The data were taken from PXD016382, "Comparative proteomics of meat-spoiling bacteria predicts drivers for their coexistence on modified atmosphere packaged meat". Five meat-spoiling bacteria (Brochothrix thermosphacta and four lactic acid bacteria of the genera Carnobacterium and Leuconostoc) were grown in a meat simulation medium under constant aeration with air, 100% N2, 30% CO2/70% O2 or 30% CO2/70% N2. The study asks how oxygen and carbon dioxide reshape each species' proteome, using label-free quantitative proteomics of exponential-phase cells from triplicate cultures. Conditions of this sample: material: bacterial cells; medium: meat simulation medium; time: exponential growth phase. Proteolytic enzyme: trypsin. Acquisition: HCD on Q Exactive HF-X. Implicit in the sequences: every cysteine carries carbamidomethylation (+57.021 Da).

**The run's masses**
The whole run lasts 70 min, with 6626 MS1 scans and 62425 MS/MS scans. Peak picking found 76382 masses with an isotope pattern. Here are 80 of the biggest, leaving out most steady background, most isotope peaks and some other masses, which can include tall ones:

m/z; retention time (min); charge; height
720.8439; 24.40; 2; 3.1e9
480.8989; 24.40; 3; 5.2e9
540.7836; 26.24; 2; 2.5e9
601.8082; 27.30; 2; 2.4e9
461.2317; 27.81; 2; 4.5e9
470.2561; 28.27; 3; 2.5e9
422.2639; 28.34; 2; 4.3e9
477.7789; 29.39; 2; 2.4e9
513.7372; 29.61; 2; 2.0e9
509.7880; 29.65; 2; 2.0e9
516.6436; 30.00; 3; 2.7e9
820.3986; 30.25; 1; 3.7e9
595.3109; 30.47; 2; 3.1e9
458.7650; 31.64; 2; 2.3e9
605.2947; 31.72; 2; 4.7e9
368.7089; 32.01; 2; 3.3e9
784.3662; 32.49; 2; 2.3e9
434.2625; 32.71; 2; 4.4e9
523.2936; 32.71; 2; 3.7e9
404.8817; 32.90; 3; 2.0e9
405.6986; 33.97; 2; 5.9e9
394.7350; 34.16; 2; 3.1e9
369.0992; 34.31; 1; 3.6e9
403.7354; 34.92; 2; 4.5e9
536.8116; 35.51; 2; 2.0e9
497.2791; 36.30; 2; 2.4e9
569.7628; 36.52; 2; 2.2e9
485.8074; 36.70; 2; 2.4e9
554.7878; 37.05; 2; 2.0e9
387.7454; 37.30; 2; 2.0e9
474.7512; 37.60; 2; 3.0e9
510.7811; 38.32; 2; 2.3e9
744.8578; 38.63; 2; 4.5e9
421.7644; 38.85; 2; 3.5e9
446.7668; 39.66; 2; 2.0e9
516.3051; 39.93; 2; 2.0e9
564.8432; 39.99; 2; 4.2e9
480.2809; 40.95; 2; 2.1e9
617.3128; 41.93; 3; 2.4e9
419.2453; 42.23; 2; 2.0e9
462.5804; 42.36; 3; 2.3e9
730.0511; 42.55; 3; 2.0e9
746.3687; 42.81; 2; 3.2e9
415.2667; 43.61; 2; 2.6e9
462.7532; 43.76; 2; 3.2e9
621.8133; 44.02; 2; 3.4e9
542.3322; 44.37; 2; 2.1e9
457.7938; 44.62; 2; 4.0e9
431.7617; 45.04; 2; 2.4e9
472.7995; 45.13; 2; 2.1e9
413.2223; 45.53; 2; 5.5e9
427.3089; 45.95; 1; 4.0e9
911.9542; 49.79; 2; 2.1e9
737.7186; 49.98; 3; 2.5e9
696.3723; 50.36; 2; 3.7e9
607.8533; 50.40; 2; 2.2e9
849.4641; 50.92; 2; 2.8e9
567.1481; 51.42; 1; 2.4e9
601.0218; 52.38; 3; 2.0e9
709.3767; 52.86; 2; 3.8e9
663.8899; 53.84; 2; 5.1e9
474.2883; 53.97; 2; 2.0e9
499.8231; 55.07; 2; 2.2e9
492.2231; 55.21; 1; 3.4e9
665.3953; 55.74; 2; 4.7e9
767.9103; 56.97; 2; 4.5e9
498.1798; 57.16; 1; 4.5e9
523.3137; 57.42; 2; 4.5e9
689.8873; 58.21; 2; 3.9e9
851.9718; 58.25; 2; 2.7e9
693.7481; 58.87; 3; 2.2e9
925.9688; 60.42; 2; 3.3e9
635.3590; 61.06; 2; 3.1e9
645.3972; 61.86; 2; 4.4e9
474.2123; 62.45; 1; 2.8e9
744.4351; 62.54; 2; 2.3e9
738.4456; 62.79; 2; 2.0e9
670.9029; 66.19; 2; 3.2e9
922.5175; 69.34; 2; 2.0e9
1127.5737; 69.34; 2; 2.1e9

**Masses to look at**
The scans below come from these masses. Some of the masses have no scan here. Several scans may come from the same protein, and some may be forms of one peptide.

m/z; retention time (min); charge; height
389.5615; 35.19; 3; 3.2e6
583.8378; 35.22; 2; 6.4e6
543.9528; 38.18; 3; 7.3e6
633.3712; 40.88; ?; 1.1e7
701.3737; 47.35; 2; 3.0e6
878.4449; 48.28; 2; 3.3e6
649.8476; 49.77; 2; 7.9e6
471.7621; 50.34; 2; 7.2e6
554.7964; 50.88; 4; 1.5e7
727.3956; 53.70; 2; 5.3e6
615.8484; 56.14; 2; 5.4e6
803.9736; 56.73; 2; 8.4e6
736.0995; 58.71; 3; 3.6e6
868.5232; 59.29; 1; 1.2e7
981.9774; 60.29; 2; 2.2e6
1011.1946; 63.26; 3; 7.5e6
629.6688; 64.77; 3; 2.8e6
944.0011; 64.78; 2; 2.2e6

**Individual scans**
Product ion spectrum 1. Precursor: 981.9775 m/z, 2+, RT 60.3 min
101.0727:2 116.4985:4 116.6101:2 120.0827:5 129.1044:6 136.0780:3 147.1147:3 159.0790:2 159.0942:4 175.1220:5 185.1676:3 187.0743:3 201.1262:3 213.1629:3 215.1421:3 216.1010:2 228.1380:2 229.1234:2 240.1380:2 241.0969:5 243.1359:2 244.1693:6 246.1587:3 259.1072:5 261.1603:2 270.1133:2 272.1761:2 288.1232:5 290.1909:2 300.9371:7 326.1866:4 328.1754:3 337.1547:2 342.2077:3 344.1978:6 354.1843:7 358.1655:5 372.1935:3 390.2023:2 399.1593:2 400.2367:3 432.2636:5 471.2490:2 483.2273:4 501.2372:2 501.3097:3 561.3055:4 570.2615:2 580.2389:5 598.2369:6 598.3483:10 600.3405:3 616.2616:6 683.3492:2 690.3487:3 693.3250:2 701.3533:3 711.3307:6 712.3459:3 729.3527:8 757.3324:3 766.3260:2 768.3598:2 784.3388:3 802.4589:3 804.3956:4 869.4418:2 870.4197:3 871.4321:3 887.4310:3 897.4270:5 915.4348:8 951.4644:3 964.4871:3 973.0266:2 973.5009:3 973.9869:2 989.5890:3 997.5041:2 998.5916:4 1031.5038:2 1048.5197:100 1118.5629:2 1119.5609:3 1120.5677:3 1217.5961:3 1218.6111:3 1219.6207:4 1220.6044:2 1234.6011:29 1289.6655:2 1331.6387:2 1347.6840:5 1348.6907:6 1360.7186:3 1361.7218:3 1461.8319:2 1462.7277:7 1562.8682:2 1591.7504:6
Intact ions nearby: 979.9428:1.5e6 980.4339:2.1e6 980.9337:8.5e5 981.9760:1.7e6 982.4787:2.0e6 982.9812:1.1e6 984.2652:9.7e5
Annotated peaks: y1 +R (175.1220); y2 +A (246.1587); y4 +SV (432.2636); y5 +E (561.3055); y6 +E (690.3487); y7 +N (804.3956); y8 +F (951.4644); y9 +P (1048.5197); y10 +W (1234.6011); y11 +L (1347.6840); y12 +D (1462.7277); y13 +E (1591.7504); b4 (259.1072); b5 +I (372.1935); b6 +E (501.2372); b7 +D (616.2616); b8 +L (729.3527); b9 +W (915.4348); y9-NH3 (1031.5038); y15-H2O++ (887.4310); b4-H2O (241.0969); b5-H2O (354.1843); b6-H2O (483.2273); b8-H2O (711.3307); b9-H2O (897.4270); a5 (344.1978); a8 (701.3533); internal-SI (201.1262); internal-IE-CO (215.1421); internal-DL (229.1234); internal-IE (243.1359); internal-IED (358.1655); internal-IEDL (471.2490); immonium F (120.0827); immonium W (159.0942); y11 isotope (1348.6907)
Sequence: GGGSIEDLWPFNEESVAR
Estimated confidence: confident, 99%
Source protein: Exodeoxyribonuclease 7 large subunit (xseA, A0AAW9K1D2)

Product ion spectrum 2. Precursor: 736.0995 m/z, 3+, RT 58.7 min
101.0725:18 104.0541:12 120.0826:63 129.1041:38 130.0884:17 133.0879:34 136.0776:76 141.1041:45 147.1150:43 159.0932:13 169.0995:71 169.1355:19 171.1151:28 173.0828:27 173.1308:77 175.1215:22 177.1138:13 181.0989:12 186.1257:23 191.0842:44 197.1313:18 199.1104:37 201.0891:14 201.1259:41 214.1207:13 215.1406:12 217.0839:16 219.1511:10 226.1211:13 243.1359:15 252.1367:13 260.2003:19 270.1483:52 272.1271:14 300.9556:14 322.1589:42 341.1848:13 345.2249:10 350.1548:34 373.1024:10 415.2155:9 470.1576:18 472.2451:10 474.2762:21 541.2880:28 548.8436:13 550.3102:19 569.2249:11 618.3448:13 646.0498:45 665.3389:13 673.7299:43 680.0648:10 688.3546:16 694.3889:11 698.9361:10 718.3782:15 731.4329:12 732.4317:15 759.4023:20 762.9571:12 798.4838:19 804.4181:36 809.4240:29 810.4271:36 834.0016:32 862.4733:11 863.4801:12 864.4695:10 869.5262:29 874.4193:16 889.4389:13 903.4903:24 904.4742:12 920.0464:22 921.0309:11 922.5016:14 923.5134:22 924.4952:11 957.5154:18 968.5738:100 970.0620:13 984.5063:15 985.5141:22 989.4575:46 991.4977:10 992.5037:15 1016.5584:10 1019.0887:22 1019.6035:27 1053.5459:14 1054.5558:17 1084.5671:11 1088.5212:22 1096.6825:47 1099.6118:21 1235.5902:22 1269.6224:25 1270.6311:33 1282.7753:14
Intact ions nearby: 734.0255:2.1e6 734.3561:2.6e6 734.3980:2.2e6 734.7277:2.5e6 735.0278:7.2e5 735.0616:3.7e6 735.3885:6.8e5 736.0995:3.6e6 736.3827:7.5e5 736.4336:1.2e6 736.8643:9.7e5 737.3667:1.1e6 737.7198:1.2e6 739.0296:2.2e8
Annotated peaks: y1 +K (147.1150); y2 +L (260.2003); y9 (1096.6825); y9++ (548.8436); y13++ (762.9571); y14++ +A (798.4838); y15++ +A (834.0016); y16++ +A (869.5262); y17++ +T (920.0464); y18++ +P (968.5738); y18+++ (646.0498); y19++ +T (1019.0887); b2 +AP (169.0995); b3 +T (270.1483); y1-H2O (129.1041); y1-NH3 (130.0884); b3-H2O (252.1367); a2 (141.1041); internal-AAA (214.1207); internal-AAE (272.1271); internal-PTAA (341.1848)
Sequence: APTPTAAAELSVPLLRDEILK selected as M+1
Estimated confidence: confident, 99%
Source protein: Exodeoxyribonuclease 7 large subunit (xseA, A0AAW9K1D2)

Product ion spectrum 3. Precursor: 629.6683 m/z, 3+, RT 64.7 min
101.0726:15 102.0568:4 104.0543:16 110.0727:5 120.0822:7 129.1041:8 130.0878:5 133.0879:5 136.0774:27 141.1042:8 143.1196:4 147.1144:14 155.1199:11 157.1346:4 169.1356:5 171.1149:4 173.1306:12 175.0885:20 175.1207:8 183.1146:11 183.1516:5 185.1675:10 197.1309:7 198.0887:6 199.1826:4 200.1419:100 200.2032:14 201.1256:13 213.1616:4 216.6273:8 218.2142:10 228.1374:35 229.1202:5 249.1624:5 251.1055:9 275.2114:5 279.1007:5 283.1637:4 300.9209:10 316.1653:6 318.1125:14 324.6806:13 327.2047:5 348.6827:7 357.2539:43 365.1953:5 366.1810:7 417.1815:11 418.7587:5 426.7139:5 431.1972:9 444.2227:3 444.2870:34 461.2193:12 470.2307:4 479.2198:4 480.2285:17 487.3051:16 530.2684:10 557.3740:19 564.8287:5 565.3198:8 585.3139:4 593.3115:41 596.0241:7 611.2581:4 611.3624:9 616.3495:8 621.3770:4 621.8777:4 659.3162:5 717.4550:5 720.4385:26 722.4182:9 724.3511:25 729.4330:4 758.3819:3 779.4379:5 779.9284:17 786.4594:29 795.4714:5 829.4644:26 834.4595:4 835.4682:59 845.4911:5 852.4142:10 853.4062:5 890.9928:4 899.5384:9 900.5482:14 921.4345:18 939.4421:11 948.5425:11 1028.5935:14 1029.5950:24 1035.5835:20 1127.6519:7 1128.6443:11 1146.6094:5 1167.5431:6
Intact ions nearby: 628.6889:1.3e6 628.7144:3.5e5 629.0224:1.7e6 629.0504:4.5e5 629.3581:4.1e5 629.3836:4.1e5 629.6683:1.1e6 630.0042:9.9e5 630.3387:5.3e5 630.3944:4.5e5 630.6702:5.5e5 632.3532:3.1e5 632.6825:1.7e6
Annotated peaks: y1 +K (147.1144); y3 +PL (357.2539); y4 +S (444.2870); y5 +L (557.3740); y6 +Y (720.4385); y7 +D (835.4682); y8 +L (948.5425); y9 +S (1035.5835); b2 +DI (229.1202); b3 +H (366.1810); b4 +N (480.2285); b5 +L (593.3115); b6 +M (724.3511); b7 +Q (852.4142); b7++ (426.7139); b8 +S (939.4421); b8++ (470.2307); b10 +LD (1167.5431); y1-H2O (129.1041); y1-NH3 (130.0878); y10-NH3 (1146.6094); b8-H2O (921.4345); b8-H2O++ (461.2193); a2 (201.1256); a5 (565.3198); internal-IHN (365.1953); internal-SLDY (479.2198); immonium Q (101.0726); immonium M (104.0543); immonium H (110.0727); immonium Y (136.0774)
Sequence: DIHNLMQSLDYLSPLK
Estimated confidence: confident, 99%
Source protein: Exodeoxyribonuclease 7 large subunit (xseA, A0AAW9K1D2)

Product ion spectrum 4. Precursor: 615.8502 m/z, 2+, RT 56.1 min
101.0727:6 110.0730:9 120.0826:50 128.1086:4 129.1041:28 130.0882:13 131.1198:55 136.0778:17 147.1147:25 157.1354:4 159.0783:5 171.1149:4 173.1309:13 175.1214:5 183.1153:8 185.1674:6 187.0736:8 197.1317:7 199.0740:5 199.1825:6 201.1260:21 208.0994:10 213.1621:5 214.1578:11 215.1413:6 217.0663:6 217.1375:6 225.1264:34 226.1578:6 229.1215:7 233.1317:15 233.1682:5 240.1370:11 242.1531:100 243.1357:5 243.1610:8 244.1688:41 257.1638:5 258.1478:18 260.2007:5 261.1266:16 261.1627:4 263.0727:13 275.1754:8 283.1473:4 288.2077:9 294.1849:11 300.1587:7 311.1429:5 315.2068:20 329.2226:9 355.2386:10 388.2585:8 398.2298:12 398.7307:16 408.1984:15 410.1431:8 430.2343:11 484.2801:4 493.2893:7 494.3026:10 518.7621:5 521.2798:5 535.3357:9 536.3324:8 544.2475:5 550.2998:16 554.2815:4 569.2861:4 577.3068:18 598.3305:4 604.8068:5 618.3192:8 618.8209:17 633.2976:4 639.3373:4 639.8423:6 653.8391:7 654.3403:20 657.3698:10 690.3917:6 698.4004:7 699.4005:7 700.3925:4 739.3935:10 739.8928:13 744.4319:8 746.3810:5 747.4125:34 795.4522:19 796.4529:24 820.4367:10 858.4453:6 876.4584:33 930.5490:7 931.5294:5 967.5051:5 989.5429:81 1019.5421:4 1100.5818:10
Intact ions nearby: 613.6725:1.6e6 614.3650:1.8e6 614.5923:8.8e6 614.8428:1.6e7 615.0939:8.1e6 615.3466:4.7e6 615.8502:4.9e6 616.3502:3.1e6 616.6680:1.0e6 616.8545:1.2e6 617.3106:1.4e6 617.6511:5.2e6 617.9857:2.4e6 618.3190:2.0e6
Annotated peaks: y1 +K (147.1147); y2 +P (244.1688); y3 +A (315.2068); y4 +D (430.2343); y5 +F (577.3068); y6 +L (690.3917); y7 +G (747.4125); y8 +E (876.4584); y9 +L (989.5429); b2 +LQ (242.1531); b3 +L (355.2386); b4 +E (484.2801); y1-H2O (129.1041); y1-NH3 (130.0882); y2-H2O (226.1578); y8-H2O (858.4453); y10-NH3 (1100.5818); y10-H2O++ (550.2998); b2-NH3 (225.1264); a2 (214.1578); internal-EG-CO (159.0783); internal-GL (171.1149); internal-EG (187.0736); internal-LE-CO (215.1413); internal-LF-CO (233.1682); internal-LE (243.1357); internal-LF (261.1627); internal-LEG (300.1587); immonium Q (101.0727); immonium F (120.0826)
Sequence: LQLEGLFDAPK
Estimated confidence: confident, 99%
Source protein: Exodeoxyribonuclease 7 large subunit (xseA, A0AAW9K1D2)
Further peaks fit a co-eluting peptide: VTGVFLTHGHADAIGALPYFLQK/4 at m/z 614.59, with b2 (201.1260); b3 (258.1478); y2 (275.1754); y3 (388.2585); y5 (698.4004); y6 (795.4522)

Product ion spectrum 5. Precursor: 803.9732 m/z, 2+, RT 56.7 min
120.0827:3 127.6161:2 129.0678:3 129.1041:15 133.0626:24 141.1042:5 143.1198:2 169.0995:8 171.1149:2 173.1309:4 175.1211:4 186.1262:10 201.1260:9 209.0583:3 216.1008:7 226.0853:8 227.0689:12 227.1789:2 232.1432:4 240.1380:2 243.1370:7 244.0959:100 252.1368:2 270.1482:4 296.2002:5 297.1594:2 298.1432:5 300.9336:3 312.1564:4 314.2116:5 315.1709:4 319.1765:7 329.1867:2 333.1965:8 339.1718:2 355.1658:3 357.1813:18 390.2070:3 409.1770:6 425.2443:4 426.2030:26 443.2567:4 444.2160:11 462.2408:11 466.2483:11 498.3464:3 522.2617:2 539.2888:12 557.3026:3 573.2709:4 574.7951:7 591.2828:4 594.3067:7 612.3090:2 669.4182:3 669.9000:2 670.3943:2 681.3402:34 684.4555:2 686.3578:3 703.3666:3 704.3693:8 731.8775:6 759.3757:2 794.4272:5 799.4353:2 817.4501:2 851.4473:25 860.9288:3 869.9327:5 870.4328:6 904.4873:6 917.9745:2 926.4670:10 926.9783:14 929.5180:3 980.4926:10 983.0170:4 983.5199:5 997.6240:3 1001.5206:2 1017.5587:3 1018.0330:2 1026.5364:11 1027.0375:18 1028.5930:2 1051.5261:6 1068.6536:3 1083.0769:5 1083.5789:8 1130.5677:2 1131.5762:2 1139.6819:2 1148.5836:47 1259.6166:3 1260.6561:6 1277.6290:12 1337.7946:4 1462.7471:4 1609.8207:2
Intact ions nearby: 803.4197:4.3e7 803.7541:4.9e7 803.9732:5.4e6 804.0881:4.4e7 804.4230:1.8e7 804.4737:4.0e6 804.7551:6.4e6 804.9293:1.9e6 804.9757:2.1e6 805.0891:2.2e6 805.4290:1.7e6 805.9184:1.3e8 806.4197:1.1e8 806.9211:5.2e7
Annotated peaks: y1 +R (175.1211); y4 +PLL (498.3464); y6 +SV (684.4555); y9 +AEL (997.6240); y10 +A (1068.6536); y11 +A (1139.6819); y13 +PT (1337.7946); b2 +AP (169.0995); b3 +T (270.1482); b6 +PTA (539.2888); b3-H2O (252.1368); a2 (141.1042)
Sequence: APTPTAAAELSVPLLR
Estimated confidence: fairly confident, 90%
Source protein: Exodeoxyribonuclease 7 large subunit (xseA, A0AAW9K1D2)

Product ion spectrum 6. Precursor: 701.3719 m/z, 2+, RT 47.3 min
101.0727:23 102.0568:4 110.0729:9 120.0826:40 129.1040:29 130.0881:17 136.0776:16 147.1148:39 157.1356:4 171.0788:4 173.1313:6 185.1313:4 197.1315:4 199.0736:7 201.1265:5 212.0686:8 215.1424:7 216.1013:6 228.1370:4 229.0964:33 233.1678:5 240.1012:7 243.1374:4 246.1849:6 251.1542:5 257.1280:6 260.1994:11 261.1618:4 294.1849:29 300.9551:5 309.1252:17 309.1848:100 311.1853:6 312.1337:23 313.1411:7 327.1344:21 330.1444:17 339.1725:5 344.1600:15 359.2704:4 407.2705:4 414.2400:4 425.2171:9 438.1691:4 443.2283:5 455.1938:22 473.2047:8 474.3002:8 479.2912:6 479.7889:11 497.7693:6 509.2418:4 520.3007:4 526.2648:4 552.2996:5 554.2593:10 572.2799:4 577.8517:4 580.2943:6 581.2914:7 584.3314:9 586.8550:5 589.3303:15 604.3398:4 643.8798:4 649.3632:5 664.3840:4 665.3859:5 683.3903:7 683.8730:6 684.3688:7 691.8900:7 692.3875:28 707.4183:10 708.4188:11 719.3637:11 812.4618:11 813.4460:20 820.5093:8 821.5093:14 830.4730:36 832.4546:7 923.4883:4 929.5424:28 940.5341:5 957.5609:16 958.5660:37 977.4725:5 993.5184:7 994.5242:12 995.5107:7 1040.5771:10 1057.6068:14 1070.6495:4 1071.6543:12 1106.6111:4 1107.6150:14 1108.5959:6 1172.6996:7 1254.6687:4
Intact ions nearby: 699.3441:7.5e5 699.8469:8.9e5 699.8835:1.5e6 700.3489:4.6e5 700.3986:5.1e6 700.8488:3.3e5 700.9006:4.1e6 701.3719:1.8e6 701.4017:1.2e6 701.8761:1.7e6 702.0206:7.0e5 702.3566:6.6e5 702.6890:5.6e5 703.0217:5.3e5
Annotated peaks: y1 +K (147.1148); y2 +L (260.1994); y3 +V (359.2704); y4 +D (474.3002); y5 +D (589.3303); y7 +QL (830.4730); y8 +V (929.5424); y9 +Q (1057.6068); b4 (473.2047); b5 +V (572.2799); y1-H2O (129.1040); y1-NH3 (130.0881); y7-H2O (812.4618); y7-NH3 (813.4460); y9-NH3 (1040.5771); y9-H2O++ (520.3007); y10-H2O++ (584.3314); b2-H2O (199.0736); b3-H2O (327.1344); b4-H2O (455.1938); b5-H2O (554.2593); a1 (102.0568); internal-SQQ (344.1600); immonium Q (101.0727)
Sequence: ESQQVQLDDVLK
Estimated confidence: confident, 99%
Source protein: Exodeoxyribonuclease 7 large subunit (xseA, A0AAW9K1D2)
Further peaks fit a co-eluting peptide: NNTIHLTQALFK/2 at m/z 700.40, with b2 (229.0964); y2 (294.1849); b3 (330.1444); y3 (407.2705); b4 (443.2283); b5 (580.2943); y6 (707.4183); y7 (820.5093); y8 (957.5609); b9 (993.5184); y9 (1070.6495); b10 (1106.6111)

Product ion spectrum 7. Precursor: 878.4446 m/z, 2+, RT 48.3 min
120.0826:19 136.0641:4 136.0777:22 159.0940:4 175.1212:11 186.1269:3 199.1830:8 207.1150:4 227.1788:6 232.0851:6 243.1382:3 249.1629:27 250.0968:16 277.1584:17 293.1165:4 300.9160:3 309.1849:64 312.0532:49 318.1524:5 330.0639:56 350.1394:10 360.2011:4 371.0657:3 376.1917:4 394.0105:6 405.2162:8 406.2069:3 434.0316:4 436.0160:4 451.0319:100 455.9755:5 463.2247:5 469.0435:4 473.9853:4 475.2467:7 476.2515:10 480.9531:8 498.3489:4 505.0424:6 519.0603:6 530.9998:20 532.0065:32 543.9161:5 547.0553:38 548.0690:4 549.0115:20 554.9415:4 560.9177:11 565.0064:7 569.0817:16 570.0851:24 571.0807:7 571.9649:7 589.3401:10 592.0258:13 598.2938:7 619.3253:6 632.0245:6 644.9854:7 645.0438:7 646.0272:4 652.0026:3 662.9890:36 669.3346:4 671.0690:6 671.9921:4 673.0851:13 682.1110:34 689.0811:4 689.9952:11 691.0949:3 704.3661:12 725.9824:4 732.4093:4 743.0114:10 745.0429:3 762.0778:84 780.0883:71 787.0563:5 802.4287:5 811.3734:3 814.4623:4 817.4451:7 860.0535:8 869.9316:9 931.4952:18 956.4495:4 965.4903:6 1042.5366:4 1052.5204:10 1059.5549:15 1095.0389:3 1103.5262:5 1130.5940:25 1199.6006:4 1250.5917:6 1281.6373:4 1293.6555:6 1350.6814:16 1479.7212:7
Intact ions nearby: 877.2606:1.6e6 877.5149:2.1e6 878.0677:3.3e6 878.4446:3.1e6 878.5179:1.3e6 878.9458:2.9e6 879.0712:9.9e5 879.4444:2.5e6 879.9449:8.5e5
Annotated peaks: y1 +R (175.1212); y3 +TE (405.2162); y4 +A (476.2515); y5 +L (589.3401); y6 +D (704.3661); y7 +L (817.4451); y8 +N (931.4952); y9 +Q (1059.5549); y10 +A (1130.5940); y11 +Y (1293.6555); y12 +G (1350.6814); y13 +E (1479.7212); b2 +LY (277.1584); b3 +E (406.2069); b4 +G (463.2247); b9 (1052.5204); y9-NH3 (1042.5366); a2 (249.1629); p-NH3++ (869.9316); immonium Y (136.0777)
Sequence: LYEGYAQNLDLATER
Estimated confidence: confident, 99%
Source protein: Exodeoxyribonuclease 7 large subunit (xseA, A0AAW9K1D2)
Further peaks fit a co-eluting peptide: LLEDSFSYSNQLGQR/2 at m/z 878.94, with b2 (227.1788); y3 (360.2011); y7 (802.4287); y8 (965.4903); y10 (1199.6006)

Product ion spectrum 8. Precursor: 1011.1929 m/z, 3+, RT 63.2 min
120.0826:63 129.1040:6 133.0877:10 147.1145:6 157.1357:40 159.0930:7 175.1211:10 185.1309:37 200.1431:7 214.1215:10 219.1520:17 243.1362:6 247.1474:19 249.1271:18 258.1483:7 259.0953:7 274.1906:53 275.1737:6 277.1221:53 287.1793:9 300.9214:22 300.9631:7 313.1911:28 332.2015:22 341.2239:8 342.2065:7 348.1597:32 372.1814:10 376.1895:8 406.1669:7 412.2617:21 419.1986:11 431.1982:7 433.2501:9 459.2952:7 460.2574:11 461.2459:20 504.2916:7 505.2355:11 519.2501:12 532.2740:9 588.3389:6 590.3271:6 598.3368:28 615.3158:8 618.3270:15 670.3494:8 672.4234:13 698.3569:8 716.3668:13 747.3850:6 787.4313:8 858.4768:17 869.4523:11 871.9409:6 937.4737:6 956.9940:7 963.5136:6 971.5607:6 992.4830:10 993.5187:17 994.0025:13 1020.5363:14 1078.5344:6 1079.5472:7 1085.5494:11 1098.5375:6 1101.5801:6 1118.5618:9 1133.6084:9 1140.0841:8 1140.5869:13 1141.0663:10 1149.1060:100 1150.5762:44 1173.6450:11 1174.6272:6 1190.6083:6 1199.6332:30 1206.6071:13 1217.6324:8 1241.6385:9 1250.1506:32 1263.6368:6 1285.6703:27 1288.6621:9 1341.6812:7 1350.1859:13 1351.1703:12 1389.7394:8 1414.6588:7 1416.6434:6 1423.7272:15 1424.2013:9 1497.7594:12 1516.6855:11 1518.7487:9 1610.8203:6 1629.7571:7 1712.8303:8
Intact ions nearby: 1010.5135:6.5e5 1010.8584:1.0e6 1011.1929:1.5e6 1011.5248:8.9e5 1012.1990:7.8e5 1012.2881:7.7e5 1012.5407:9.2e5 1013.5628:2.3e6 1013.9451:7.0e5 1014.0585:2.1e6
Annotated peaks: y1 +R (175.1211); y2 +V (274.1906); y4 +AD (460.2574); y6 +LV (672.4234); y7 +D (787.4313); y8 +A (858.4768); y9 +I (971.5607); y11 +TT (1173.6450); y13 +TD (1389.7394); y19++ (993.5187); y22++ +PTI (1149.1060); y23++ +T (1199.6332); y24++ +T (1250.1506); y25++ +A (1285.6703); y26++ +E (1350.1859); y27++ +F (1423.7272); b2 +AI (185.1309); b3 +F (332.2015); b4 +E (461.2459); b5 +A (532.2740); b17++ (871.9409); y22-H2O++ (1140.0841); y22-NH3++ (1140.5869); y23-H2O++ (1190.6083); y24-NH3++ (1241.6385); y26-NH3++ (1341.6812); b6-H2O (615.3158); b7-H2O (716.3668); a2 (157.1357); a4 (433.2501); internal-FE-CO (249.1271); internal-FE (277.1221); internal-FEA (348.1597); immonium F (120.0826)
Sequence: AIFEATTPTISSVGHETDTTIADLVADVR selected as M+1
Estimated confidence: confident, 99%
Source protein: Exodeoxyribonuclease 7 large subunit (xseA, A0AAW9K1D2)

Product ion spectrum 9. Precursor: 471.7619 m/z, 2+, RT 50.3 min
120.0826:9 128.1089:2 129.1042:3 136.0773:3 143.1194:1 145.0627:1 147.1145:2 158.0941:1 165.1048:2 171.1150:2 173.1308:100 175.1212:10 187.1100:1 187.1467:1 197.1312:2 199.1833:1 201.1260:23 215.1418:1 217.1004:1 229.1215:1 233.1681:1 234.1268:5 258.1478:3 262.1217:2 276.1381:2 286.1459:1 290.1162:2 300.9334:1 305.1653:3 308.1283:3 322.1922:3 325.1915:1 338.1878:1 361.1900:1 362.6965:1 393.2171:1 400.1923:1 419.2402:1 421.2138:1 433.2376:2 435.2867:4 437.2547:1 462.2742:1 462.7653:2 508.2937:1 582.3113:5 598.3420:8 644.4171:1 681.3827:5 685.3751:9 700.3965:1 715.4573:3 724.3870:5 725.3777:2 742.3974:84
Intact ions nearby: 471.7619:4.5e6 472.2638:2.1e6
Annotated peaks: y1 +R (175.1212); y2 +F (322.1922); y4 +YI (598.3420); y5 +S (685.3751); y6 +G (742.3974); b2 +SL (201.1260); b3 +G (258.1478); y1-NH3 (158.0941); y2-NH3 (305.1653); y6-H2O (724.3870); y6-NH3 (725.3777); y6-H2O++ (362.6965); y7-H2O++ (419.2402); a2 (173.1308); internal-LG-CO (143.1194); internal-GS (145.0627); internal-LG (171.1150); internal-GSY-H2O (290.1162); internal-GSY (308.1283); internal-LGSY (421.2138); immonium F (120.0826); immonium Y (136.0773)
Sequence: SLGSYIFR
Estimated confidence: confident, 98%
Source protein: Exodeoxyribonuclease 7 large subunit (xseA, A0AAW9K1D2)

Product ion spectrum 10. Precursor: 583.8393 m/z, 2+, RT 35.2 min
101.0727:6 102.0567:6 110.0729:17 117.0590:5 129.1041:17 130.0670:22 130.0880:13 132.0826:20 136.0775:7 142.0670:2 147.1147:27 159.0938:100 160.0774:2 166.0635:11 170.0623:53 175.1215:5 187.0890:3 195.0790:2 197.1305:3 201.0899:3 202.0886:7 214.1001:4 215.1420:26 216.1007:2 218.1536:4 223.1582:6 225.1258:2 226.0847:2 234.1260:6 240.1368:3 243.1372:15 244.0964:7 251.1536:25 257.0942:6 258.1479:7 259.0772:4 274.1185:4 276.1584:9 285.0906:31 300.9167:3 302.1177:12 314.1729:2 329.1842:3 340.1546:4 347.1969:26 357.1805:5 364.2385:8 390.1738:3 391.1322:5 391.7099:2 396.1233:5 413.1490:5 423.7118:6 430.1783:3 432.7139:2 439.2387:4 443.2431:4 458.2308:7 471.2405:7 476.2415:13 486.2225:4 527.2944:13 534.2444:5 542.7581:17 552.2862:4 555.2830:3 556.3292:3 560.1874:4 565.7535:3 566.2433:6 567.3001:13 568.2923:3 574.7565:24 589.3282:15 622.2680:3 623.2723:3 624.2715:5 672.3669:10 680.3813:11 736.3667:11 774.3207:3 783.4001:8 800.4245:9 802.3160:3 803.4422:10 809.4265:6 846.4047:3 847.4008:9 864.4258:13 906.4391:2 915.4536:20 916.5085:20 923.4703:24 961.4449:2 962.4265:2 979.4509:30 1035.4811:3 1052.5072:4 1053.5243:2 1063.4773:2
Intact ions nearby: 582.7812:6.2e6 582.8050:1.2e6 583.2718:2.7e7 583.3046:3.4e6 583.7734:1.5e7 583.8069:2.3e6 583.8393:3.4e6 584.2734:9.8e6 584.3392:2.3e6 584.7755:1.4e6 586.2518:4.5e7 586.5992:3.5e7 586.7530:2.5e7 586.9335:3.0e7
Annotated peaks: y1 +K (147.1147); y2 +A (218.1536); y3 +E (347.1969); y8 (803.4422); y10++ +HL (527.2944); b2 +IH (251.1536); b3 +L (364.2385); y1-H2O (129.1041); y1-NH3 (130.0880); y3-H2O (329.1842); a2 (223.1582); immonium Q (101.0727); immonium E (102.0567); immonium H (110.0729)
Sequence: IHLGTGQIEAK
Estimated confidence: confident, 99%
Source protein: Exodeoxyribonuclease 7 large subunit (xseA, A0AAW9K1D2)
Further peaks fit a co-eluting peptide: WDQM[Oxidation]LEAEK/2 at m/z 583.27, with y2 (276.1584); b2 (302.1177); b3 (430.1783); y4 (476.2415); y5 (589.3282); y6 (736.3667); y7 (864.4258); y8 (979.4509)

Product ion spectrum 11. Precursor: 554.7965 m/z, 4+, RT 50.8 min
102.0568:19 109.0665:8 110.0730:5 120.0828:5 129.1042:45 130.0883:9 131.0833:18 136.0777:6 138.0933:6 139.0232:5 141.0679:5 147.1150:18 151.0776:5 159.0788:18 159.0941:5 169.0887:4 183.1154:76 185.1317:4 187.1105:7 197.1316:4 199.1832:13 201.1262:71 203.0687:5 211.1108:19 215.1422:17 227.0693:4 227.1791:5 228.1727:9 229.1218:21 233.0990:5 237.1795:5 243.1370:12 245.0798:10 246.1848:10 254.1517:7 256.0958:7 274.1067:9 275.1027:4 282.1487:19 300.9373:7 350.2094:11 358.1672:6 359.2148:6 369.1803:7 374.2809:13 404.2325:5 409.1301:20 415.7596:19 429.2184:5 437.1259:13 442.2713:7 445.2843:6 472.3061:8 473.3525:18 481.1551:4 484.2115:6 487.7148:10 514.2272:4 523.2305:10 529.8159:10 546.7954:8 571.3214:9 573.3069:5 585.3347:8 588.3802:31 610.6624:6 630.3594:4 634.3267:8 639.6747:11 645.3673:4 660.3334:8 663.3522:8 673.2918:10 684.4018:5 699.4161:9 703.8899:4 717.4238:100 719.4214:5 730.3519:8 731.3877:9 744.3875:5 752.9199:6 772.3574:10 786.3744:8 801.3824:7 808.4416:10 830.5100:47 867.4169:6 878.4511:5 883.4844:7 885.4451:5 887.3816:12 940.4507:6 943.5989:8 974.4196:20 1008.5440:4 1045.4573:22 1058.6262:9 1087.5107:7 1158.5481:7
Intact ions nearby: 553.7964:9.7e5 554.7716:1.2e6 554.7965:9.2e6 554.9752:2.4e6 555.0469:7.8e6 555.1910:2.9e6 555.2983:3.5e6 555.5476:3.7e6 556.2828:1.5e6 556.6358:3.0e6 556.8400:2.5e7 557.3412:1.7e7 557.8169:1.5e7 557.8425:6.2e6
Annotated peaks: nothing assigned
Sequence: unidentified

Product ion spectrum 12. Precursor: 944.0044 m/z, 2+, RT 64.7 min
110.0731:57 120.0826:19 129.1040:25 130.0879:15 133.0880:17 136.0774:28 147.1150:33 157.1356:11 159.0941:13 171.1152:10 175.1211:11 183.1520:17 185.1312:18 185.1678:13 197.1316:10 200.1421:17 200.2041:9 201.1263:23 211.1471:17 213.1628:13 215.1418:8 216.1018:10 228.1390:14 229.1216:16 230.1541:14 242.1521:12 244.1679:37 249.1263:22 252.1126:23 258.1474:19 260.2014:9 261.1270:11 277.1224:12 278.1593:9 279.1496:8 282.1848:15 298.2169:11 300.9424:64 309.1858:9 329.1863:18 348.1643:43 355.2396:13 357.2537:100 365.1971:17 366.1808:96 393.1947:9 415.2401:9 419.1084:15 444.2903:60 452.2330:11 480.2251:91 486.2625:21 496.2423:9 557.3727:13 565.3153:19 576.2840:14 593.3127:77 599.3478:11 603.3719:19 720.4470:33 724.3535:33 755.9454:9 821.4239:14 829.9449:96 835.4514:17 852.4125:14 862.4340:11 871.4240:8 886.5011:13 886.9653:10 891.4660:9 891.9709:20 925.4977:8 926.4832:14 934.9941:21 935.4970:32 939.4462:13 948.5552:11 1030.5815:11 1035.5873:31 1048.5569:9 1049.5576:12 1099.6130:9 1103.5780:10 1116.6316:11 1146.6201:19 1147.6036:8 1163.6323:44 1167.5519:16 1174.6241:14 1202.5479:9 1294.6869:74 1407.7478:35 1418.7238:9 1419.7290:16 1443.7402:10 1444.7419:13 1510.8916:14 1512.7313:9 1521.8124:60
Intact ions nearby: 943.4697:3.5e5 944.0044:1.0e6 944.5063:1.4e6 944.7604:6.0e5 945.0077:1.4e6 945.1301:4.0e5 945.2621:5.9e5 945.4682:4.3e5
Same neutral mass as scan 3, at another charge and at about the same time. The peaks in common include scan 3's b10, y1, y3, y4, y5, y6, y8 and y9.
Annotated peaks: y1 +K (147.1150); y2 +L (260.2014); y3 +P (357.2537); y4 +S (444.2903); y5 +L (557.3727); y6 +Y (720.4470); y8 +LD (948.5552); y9 +S (1035.5873); y10 +Q (1163.6323); y11 +M (1294.6869); y13 +NL (1521.8124); y14++ +H (829.9449); b2 +DI (229.1216); b3 +H (366.1808); b4 +N (480.2251); b5 +L (593.3127); b6 +M (724.3535); b7 +Q (852.4125); b8 +S (939.4462); b10 +LD (1167.5519); y1-H2O (129.1040); y1-NH3 (130.0879); y10-NH3 (1146.6201); y14-NH3++ (821.4239); b3-H2O (348.1643); b5-NH3 (576.2840); b13-H2O (1512.7313); b15-NH3++ (862.4340); a2 (201.1263); a4 (452.2330); a5 (565.3153); p-H2O++ (934.9941); p-NH3++ (935.4970); internal-PL-CO (183.1520); internal-NL-CO (200.1421); internal-PL (211.1471); internal-QS (216.1018); internal-NL (228.1390); internal-HN (252.1126); internal-QSL (329.1863); internal-IHN (365.1971); internal-HNLM (496.2423); immonium H (110.0731); immonium Y (136.0774)
Sequence: DIHNLMQSLDYLSPLK
Estimated confidence: confident, 99%
Source protein: Exodeoxyribonuclease 7 large subunit (xseA, A0AAW9K1D2)

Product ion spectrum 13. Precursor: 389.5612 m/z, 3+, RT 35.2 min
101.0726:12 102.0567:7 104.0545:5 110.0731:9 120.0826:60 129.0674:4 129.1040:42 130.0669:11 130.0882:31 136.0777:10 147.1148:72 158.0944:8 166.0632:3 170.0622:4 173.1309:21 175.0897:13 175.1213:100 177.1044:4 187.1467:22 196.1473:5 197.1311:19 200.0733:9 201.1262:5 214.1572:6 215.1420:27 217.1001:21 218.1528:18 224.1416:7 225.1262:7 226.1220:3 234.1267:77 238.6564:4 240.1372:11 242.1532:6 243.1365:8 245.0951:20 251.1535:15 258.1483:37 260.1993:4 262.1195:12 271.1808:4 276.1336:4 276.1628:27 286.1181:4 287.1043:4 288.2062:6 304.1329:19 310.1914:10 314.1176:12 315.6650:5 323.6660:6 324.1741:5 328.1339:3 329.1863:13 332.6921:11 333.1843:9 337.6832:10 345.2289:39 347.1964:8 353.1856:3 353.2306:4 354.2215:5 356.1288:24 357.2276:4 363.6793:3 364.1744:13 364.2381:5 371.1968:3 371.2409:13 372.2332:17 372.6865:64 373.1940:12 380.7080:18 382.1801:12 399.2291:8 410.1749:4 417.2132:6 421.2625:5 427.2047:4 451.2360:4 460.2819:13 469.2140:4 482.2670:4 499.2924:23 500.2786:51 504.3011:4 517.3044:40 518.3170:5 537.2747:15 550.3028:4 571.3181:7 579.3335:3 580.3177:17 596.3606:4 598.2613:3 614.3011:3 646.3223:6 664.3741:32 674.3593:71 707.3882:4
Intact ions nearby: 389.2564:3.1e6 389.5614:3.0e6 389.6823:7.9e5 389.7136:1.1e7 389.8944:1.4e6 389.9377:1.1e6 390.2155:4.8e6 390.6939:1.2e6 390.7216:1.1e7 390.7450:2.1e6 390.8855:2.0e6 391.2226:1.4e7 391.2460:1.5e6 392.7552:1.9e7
The same neutral mass as scan 10, at another charge and at about the same time. Shared peaks include scan 10's b2, b3, y1, y2 and y3.
Annotated peaks: y1 +K (147.1148); y2 +A (218.1528); y3 +E (347.1964); y4 +I (460.2819); b2 +IH (251.1535); b3 +L (364.2381); b4 +G (421.2625); b6 +TG (579.3335); b7 +Q (707.3882); y1-H2O (129.1040); y1-NH3 (130.0882); y2-NH3 (201.1262); y3-H2O (329.1863); y5-NH3 (571.3181); b5-H2O (504.3011); immonium Q (101.0726); immonium E (102.0567); immonium H (110.0731)
Sequence: IHLGTGQIEAK
Estimated confidence: fairly confident, 90%
Source protein: Exodeoxyribonuclease 7 large subunit (xseA, A0AAW9K1D2)

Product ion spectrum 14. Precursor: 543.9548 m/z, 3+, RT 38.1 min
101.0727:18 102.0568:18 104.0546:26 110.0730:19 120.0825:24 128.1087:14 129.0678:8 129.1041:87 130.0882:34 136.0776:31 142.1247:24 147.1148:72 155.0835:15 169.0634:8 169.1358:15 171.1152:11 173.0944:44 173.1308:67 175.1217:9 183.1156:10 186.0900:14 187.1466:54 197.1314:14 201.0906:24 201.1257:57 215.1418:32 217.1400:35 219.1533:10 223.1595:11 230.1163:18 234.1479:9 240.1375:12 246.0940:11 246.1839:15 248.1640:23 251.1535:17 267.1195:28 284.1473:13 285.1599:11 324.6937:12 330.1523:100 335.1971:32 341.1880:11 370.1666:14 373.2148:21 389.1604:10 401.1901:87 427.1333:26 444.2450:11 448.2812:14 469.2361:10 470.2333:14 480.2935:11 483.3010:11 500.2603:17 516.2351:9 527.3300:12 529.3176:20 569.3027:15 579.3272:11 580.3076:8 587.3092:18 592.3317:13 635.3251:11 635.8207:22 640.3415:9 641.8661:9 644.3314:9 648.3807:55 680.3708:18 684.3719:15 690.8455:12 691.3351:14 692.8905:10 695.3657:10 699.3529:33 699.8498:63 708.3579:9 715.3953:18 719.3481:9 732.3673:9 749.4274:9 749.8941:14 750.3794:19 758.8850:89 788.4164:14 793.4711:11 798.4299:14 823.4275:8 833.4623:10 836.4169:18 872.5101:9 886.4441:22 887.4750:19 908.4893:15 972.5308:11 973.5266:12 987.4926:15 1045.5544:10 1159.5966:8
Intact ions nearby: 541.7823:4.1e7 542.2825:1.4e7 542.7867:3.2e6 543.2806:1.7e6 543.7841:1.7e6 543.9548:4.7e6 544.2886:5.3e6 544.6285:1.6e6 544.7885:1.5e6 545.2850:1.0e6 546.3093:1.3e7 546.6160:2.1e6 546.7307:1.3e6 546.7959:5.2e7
Annotated peaks: y1 +K (147.1148); y2 +T (248.1640); y3 +S (335.1971); y4 +L (448.2812); y5 +M (579.3272); y6 +T (680.3708); y8 +DL (908.4893); y9 +H (1045.5544); y10 +N (1159.5966); y11++ +Q (644.3314); y12++ +Q (708.3579); y13++ +T (758.8850); b2 +IT (215.1418); y1-H2O (129.1041); y1-NH3 (130.0882); y11-H2O++ (635.3251); y11-NH3++ (635.8207); y12-H2O++ (699.3529); y12-NH3++ (699.8498); b2-H2O (197.1314); a2 (187.1466); immonium Q (101.0727); immonium M (104.0546); immonium H (110.0730)
Sequence: ITQQNHDLTMLSTK
Estimated confidence: confident, 99%
Source protein: Exodeoxyribonuclease 7 large subunit (xseA, A0AAW9K1D2)

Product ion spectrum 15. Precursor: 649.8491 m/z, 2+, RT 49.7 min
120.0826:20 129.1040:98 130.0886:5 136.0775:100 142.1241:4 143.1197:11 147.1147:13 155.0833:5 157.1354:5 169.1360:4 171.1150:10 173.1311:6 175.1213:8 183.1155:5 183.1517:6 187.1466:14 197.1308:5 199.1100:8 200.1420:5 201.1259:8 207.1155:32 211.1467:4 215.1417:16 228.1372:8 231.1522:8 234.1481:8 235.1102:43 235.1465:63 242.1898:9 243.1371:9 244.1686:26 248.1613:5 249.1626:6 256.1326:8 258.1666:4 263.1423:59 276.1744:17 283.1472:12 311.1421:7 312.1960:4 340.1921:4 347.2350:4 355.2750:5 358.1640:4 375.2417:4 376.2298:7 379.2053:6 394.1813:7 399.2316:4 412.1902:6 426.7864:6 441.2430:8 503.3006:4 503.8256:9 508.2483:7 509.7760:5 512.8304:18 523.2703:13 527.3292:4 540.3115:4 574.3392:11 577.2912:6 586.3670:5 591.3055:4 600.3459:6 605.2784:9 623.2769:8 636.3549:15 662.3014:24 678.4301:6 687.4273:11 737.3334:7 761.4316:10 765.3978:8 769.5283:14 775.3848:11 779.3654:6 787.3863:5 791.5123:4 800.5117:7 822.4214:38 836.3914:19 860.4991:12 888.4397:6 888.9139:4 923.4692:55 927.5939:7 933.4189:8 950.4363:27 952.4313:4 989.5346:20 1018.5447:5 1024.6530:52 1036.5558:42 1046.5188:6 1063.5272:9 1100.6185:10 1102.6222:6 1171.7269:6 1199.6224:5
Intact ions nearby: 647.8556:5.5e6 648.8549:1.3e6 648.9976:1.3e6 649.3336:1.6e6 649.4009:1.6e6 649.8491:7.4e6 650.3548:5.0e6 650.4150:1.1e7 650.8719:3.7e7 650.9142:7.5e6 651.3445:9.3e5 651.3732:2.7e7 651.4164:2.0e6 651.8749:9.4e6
Annotated peaks: y1 +R (175.1213); y4 +SNF (523.2703); y5 +I (636.3549); y6 +E (765.3978); y7 +G (822.4214); y8 +T (923.4692); y9 +L (1036.5558); y10 +Y (1199.6224); b2 +VY (263.1423); b3 +L (376.2298); y9-H2O (1018.5447); y9-H2O++ (509.7760); y10-H2O++ (591.3055); a2 (235.1465); immonium F (120.0826); immonium Y (136.0775)
Sequence: VYLTGEISNFR
Estimated confidence: confident, 99%
Source protein: Exodeoxyribonuclease 7 large subunit (xseA, A0AAW9K1D2)

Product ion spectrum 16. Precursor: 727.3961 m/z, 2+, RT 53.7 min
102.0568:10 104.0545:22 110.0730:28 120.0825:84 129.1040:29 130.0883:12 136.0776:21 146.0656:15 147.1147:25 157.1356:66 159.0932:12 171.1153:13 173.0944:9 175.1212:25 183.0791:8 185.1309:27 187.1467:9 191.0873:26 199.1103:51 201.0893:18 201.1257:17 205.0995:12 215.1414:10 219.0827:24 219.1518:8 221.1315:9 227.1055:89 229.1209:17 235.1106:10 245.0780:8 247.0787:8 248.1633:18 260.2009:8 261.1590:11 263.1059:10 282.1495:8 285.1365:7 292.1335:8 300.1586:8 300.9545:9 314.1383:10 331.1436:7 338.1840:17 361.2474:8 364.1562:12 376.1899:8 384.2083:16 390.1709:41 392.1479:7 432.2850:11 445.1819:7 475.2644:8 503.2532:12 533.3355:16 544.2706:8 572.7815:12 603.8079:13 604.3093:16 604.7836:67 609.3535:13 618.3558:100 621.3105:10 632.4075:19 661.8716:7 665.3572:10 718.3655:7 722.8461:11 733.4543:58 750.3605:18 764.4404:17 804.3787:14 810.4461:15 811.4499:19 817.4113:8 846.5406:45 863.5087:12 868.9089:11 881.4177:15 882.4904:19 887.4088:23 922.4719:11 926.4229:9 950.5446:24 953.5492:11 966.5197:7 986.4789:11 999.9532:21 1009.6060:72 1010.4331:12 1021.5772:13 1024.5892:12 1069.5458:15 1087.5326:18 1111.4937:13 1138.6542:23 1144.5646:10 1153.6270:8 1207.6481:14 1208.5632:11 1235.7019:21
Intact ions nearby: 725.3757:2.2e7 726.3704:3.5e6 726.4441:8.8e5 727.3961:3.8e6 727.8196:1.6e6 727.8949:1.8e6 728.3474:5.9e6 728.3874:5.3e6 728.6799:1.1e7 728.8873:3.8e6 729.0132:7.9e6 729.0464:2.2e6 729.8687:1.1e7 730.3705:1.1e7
Annotated peaks: y1 +K (147.1147); y2 +T (248.1633); y3 +L (361.2474); y4 +A (432.2850); y5 +T (533.3355); y6 +V (632.4075); y7 +T (733.4543); y8 +L (846.5406); y9 +Y (1009.6060); y10 +E (1138.6542); y11 +P (1235.7019); y11++ (618.3558); y12++ +S (661.8716); b2 +MS (219.0827); b4 +PE (445.1819); y1-H2O (129.1040); y1-NH3 (130.0883); y11-H2O++ (609.3535); a2 (191.0873); internal-SPE (314.1383); internal-PEY (390.1709); internal-PEYL (503.2532); internal-PEYLT (604.3093); immonium E (102.0568); immonium M (104.0545); immonium Y (136.0776)
Sequence: MSPEYLTVTALTK
Estimated confidence: confident, 99%
Source protein: Exodeoxyribonuclease 7 large subunit (xseA, A0AAW9K1D2)
Further peaks fit a co-eluting peptide: FTDAASVVIVDYR/2 at m/z 728.38, with y1 (175.1212); y2 (338.1840); b3 (364.1562); y6 (764.4404); y7 (863.5087); y8 (950.5446); y9 (1021.5772); y11 (1207.6481)

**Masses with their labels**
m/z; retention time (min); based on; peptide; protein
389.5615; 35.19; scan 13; IHLGTGQIEAK; xseA
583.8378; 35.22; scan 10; IHLGTGQIEAK; xseA
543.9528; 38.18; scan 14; ITQQNHDLTMLSTK; xseA
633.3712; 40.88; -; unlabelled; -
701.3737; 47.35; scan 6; ESQQVQLDDVLK; xseA
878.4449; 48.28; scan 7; LYEGYAQNLDLATER; xseA
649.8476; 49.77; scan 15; VYLTGEISNFR; xseA
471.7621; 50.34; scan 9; SLGSYIFR; xseA
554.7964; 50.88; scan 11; unlabelled; -
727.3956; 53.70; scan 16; MSPEYLTVTALTK; xseA
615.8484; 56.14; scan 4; LQLEGLFDAPK; xseA
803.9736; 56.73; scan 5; APTPTAAAELSVPLLR; xseA
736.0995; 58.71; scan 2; APTPTAAAELSVPLLRDEILK selected as M+1; xseA
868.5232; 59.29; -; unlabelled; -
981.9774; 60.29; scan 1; GGGSIEDLWPFNEESVAR; xseA
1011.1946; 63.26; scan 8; AIFEATTPTISSVGHETDTTIADLVADVR selected as M+1; xseA
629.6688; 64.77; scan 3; DIHNLMQSLDYLSPLK; xseA
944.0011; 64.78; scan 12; DIHNLMQSLDYLSPLK; xseA

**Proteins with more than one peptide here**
- Scans 1, 2, 3, 4, 5, 6, 7, 8, 9, 10, 12, 13, 14, 15 and 16: 13 peptides of Exodeoxyribonuclease 7 large subunit (xseA, A0AAW9K1D2). These scans cover residues 1-13, 28-38, 119-129, 203-270, 296-303, 308-322, 331-344, 382-397 and 415-437 of its 446 residues.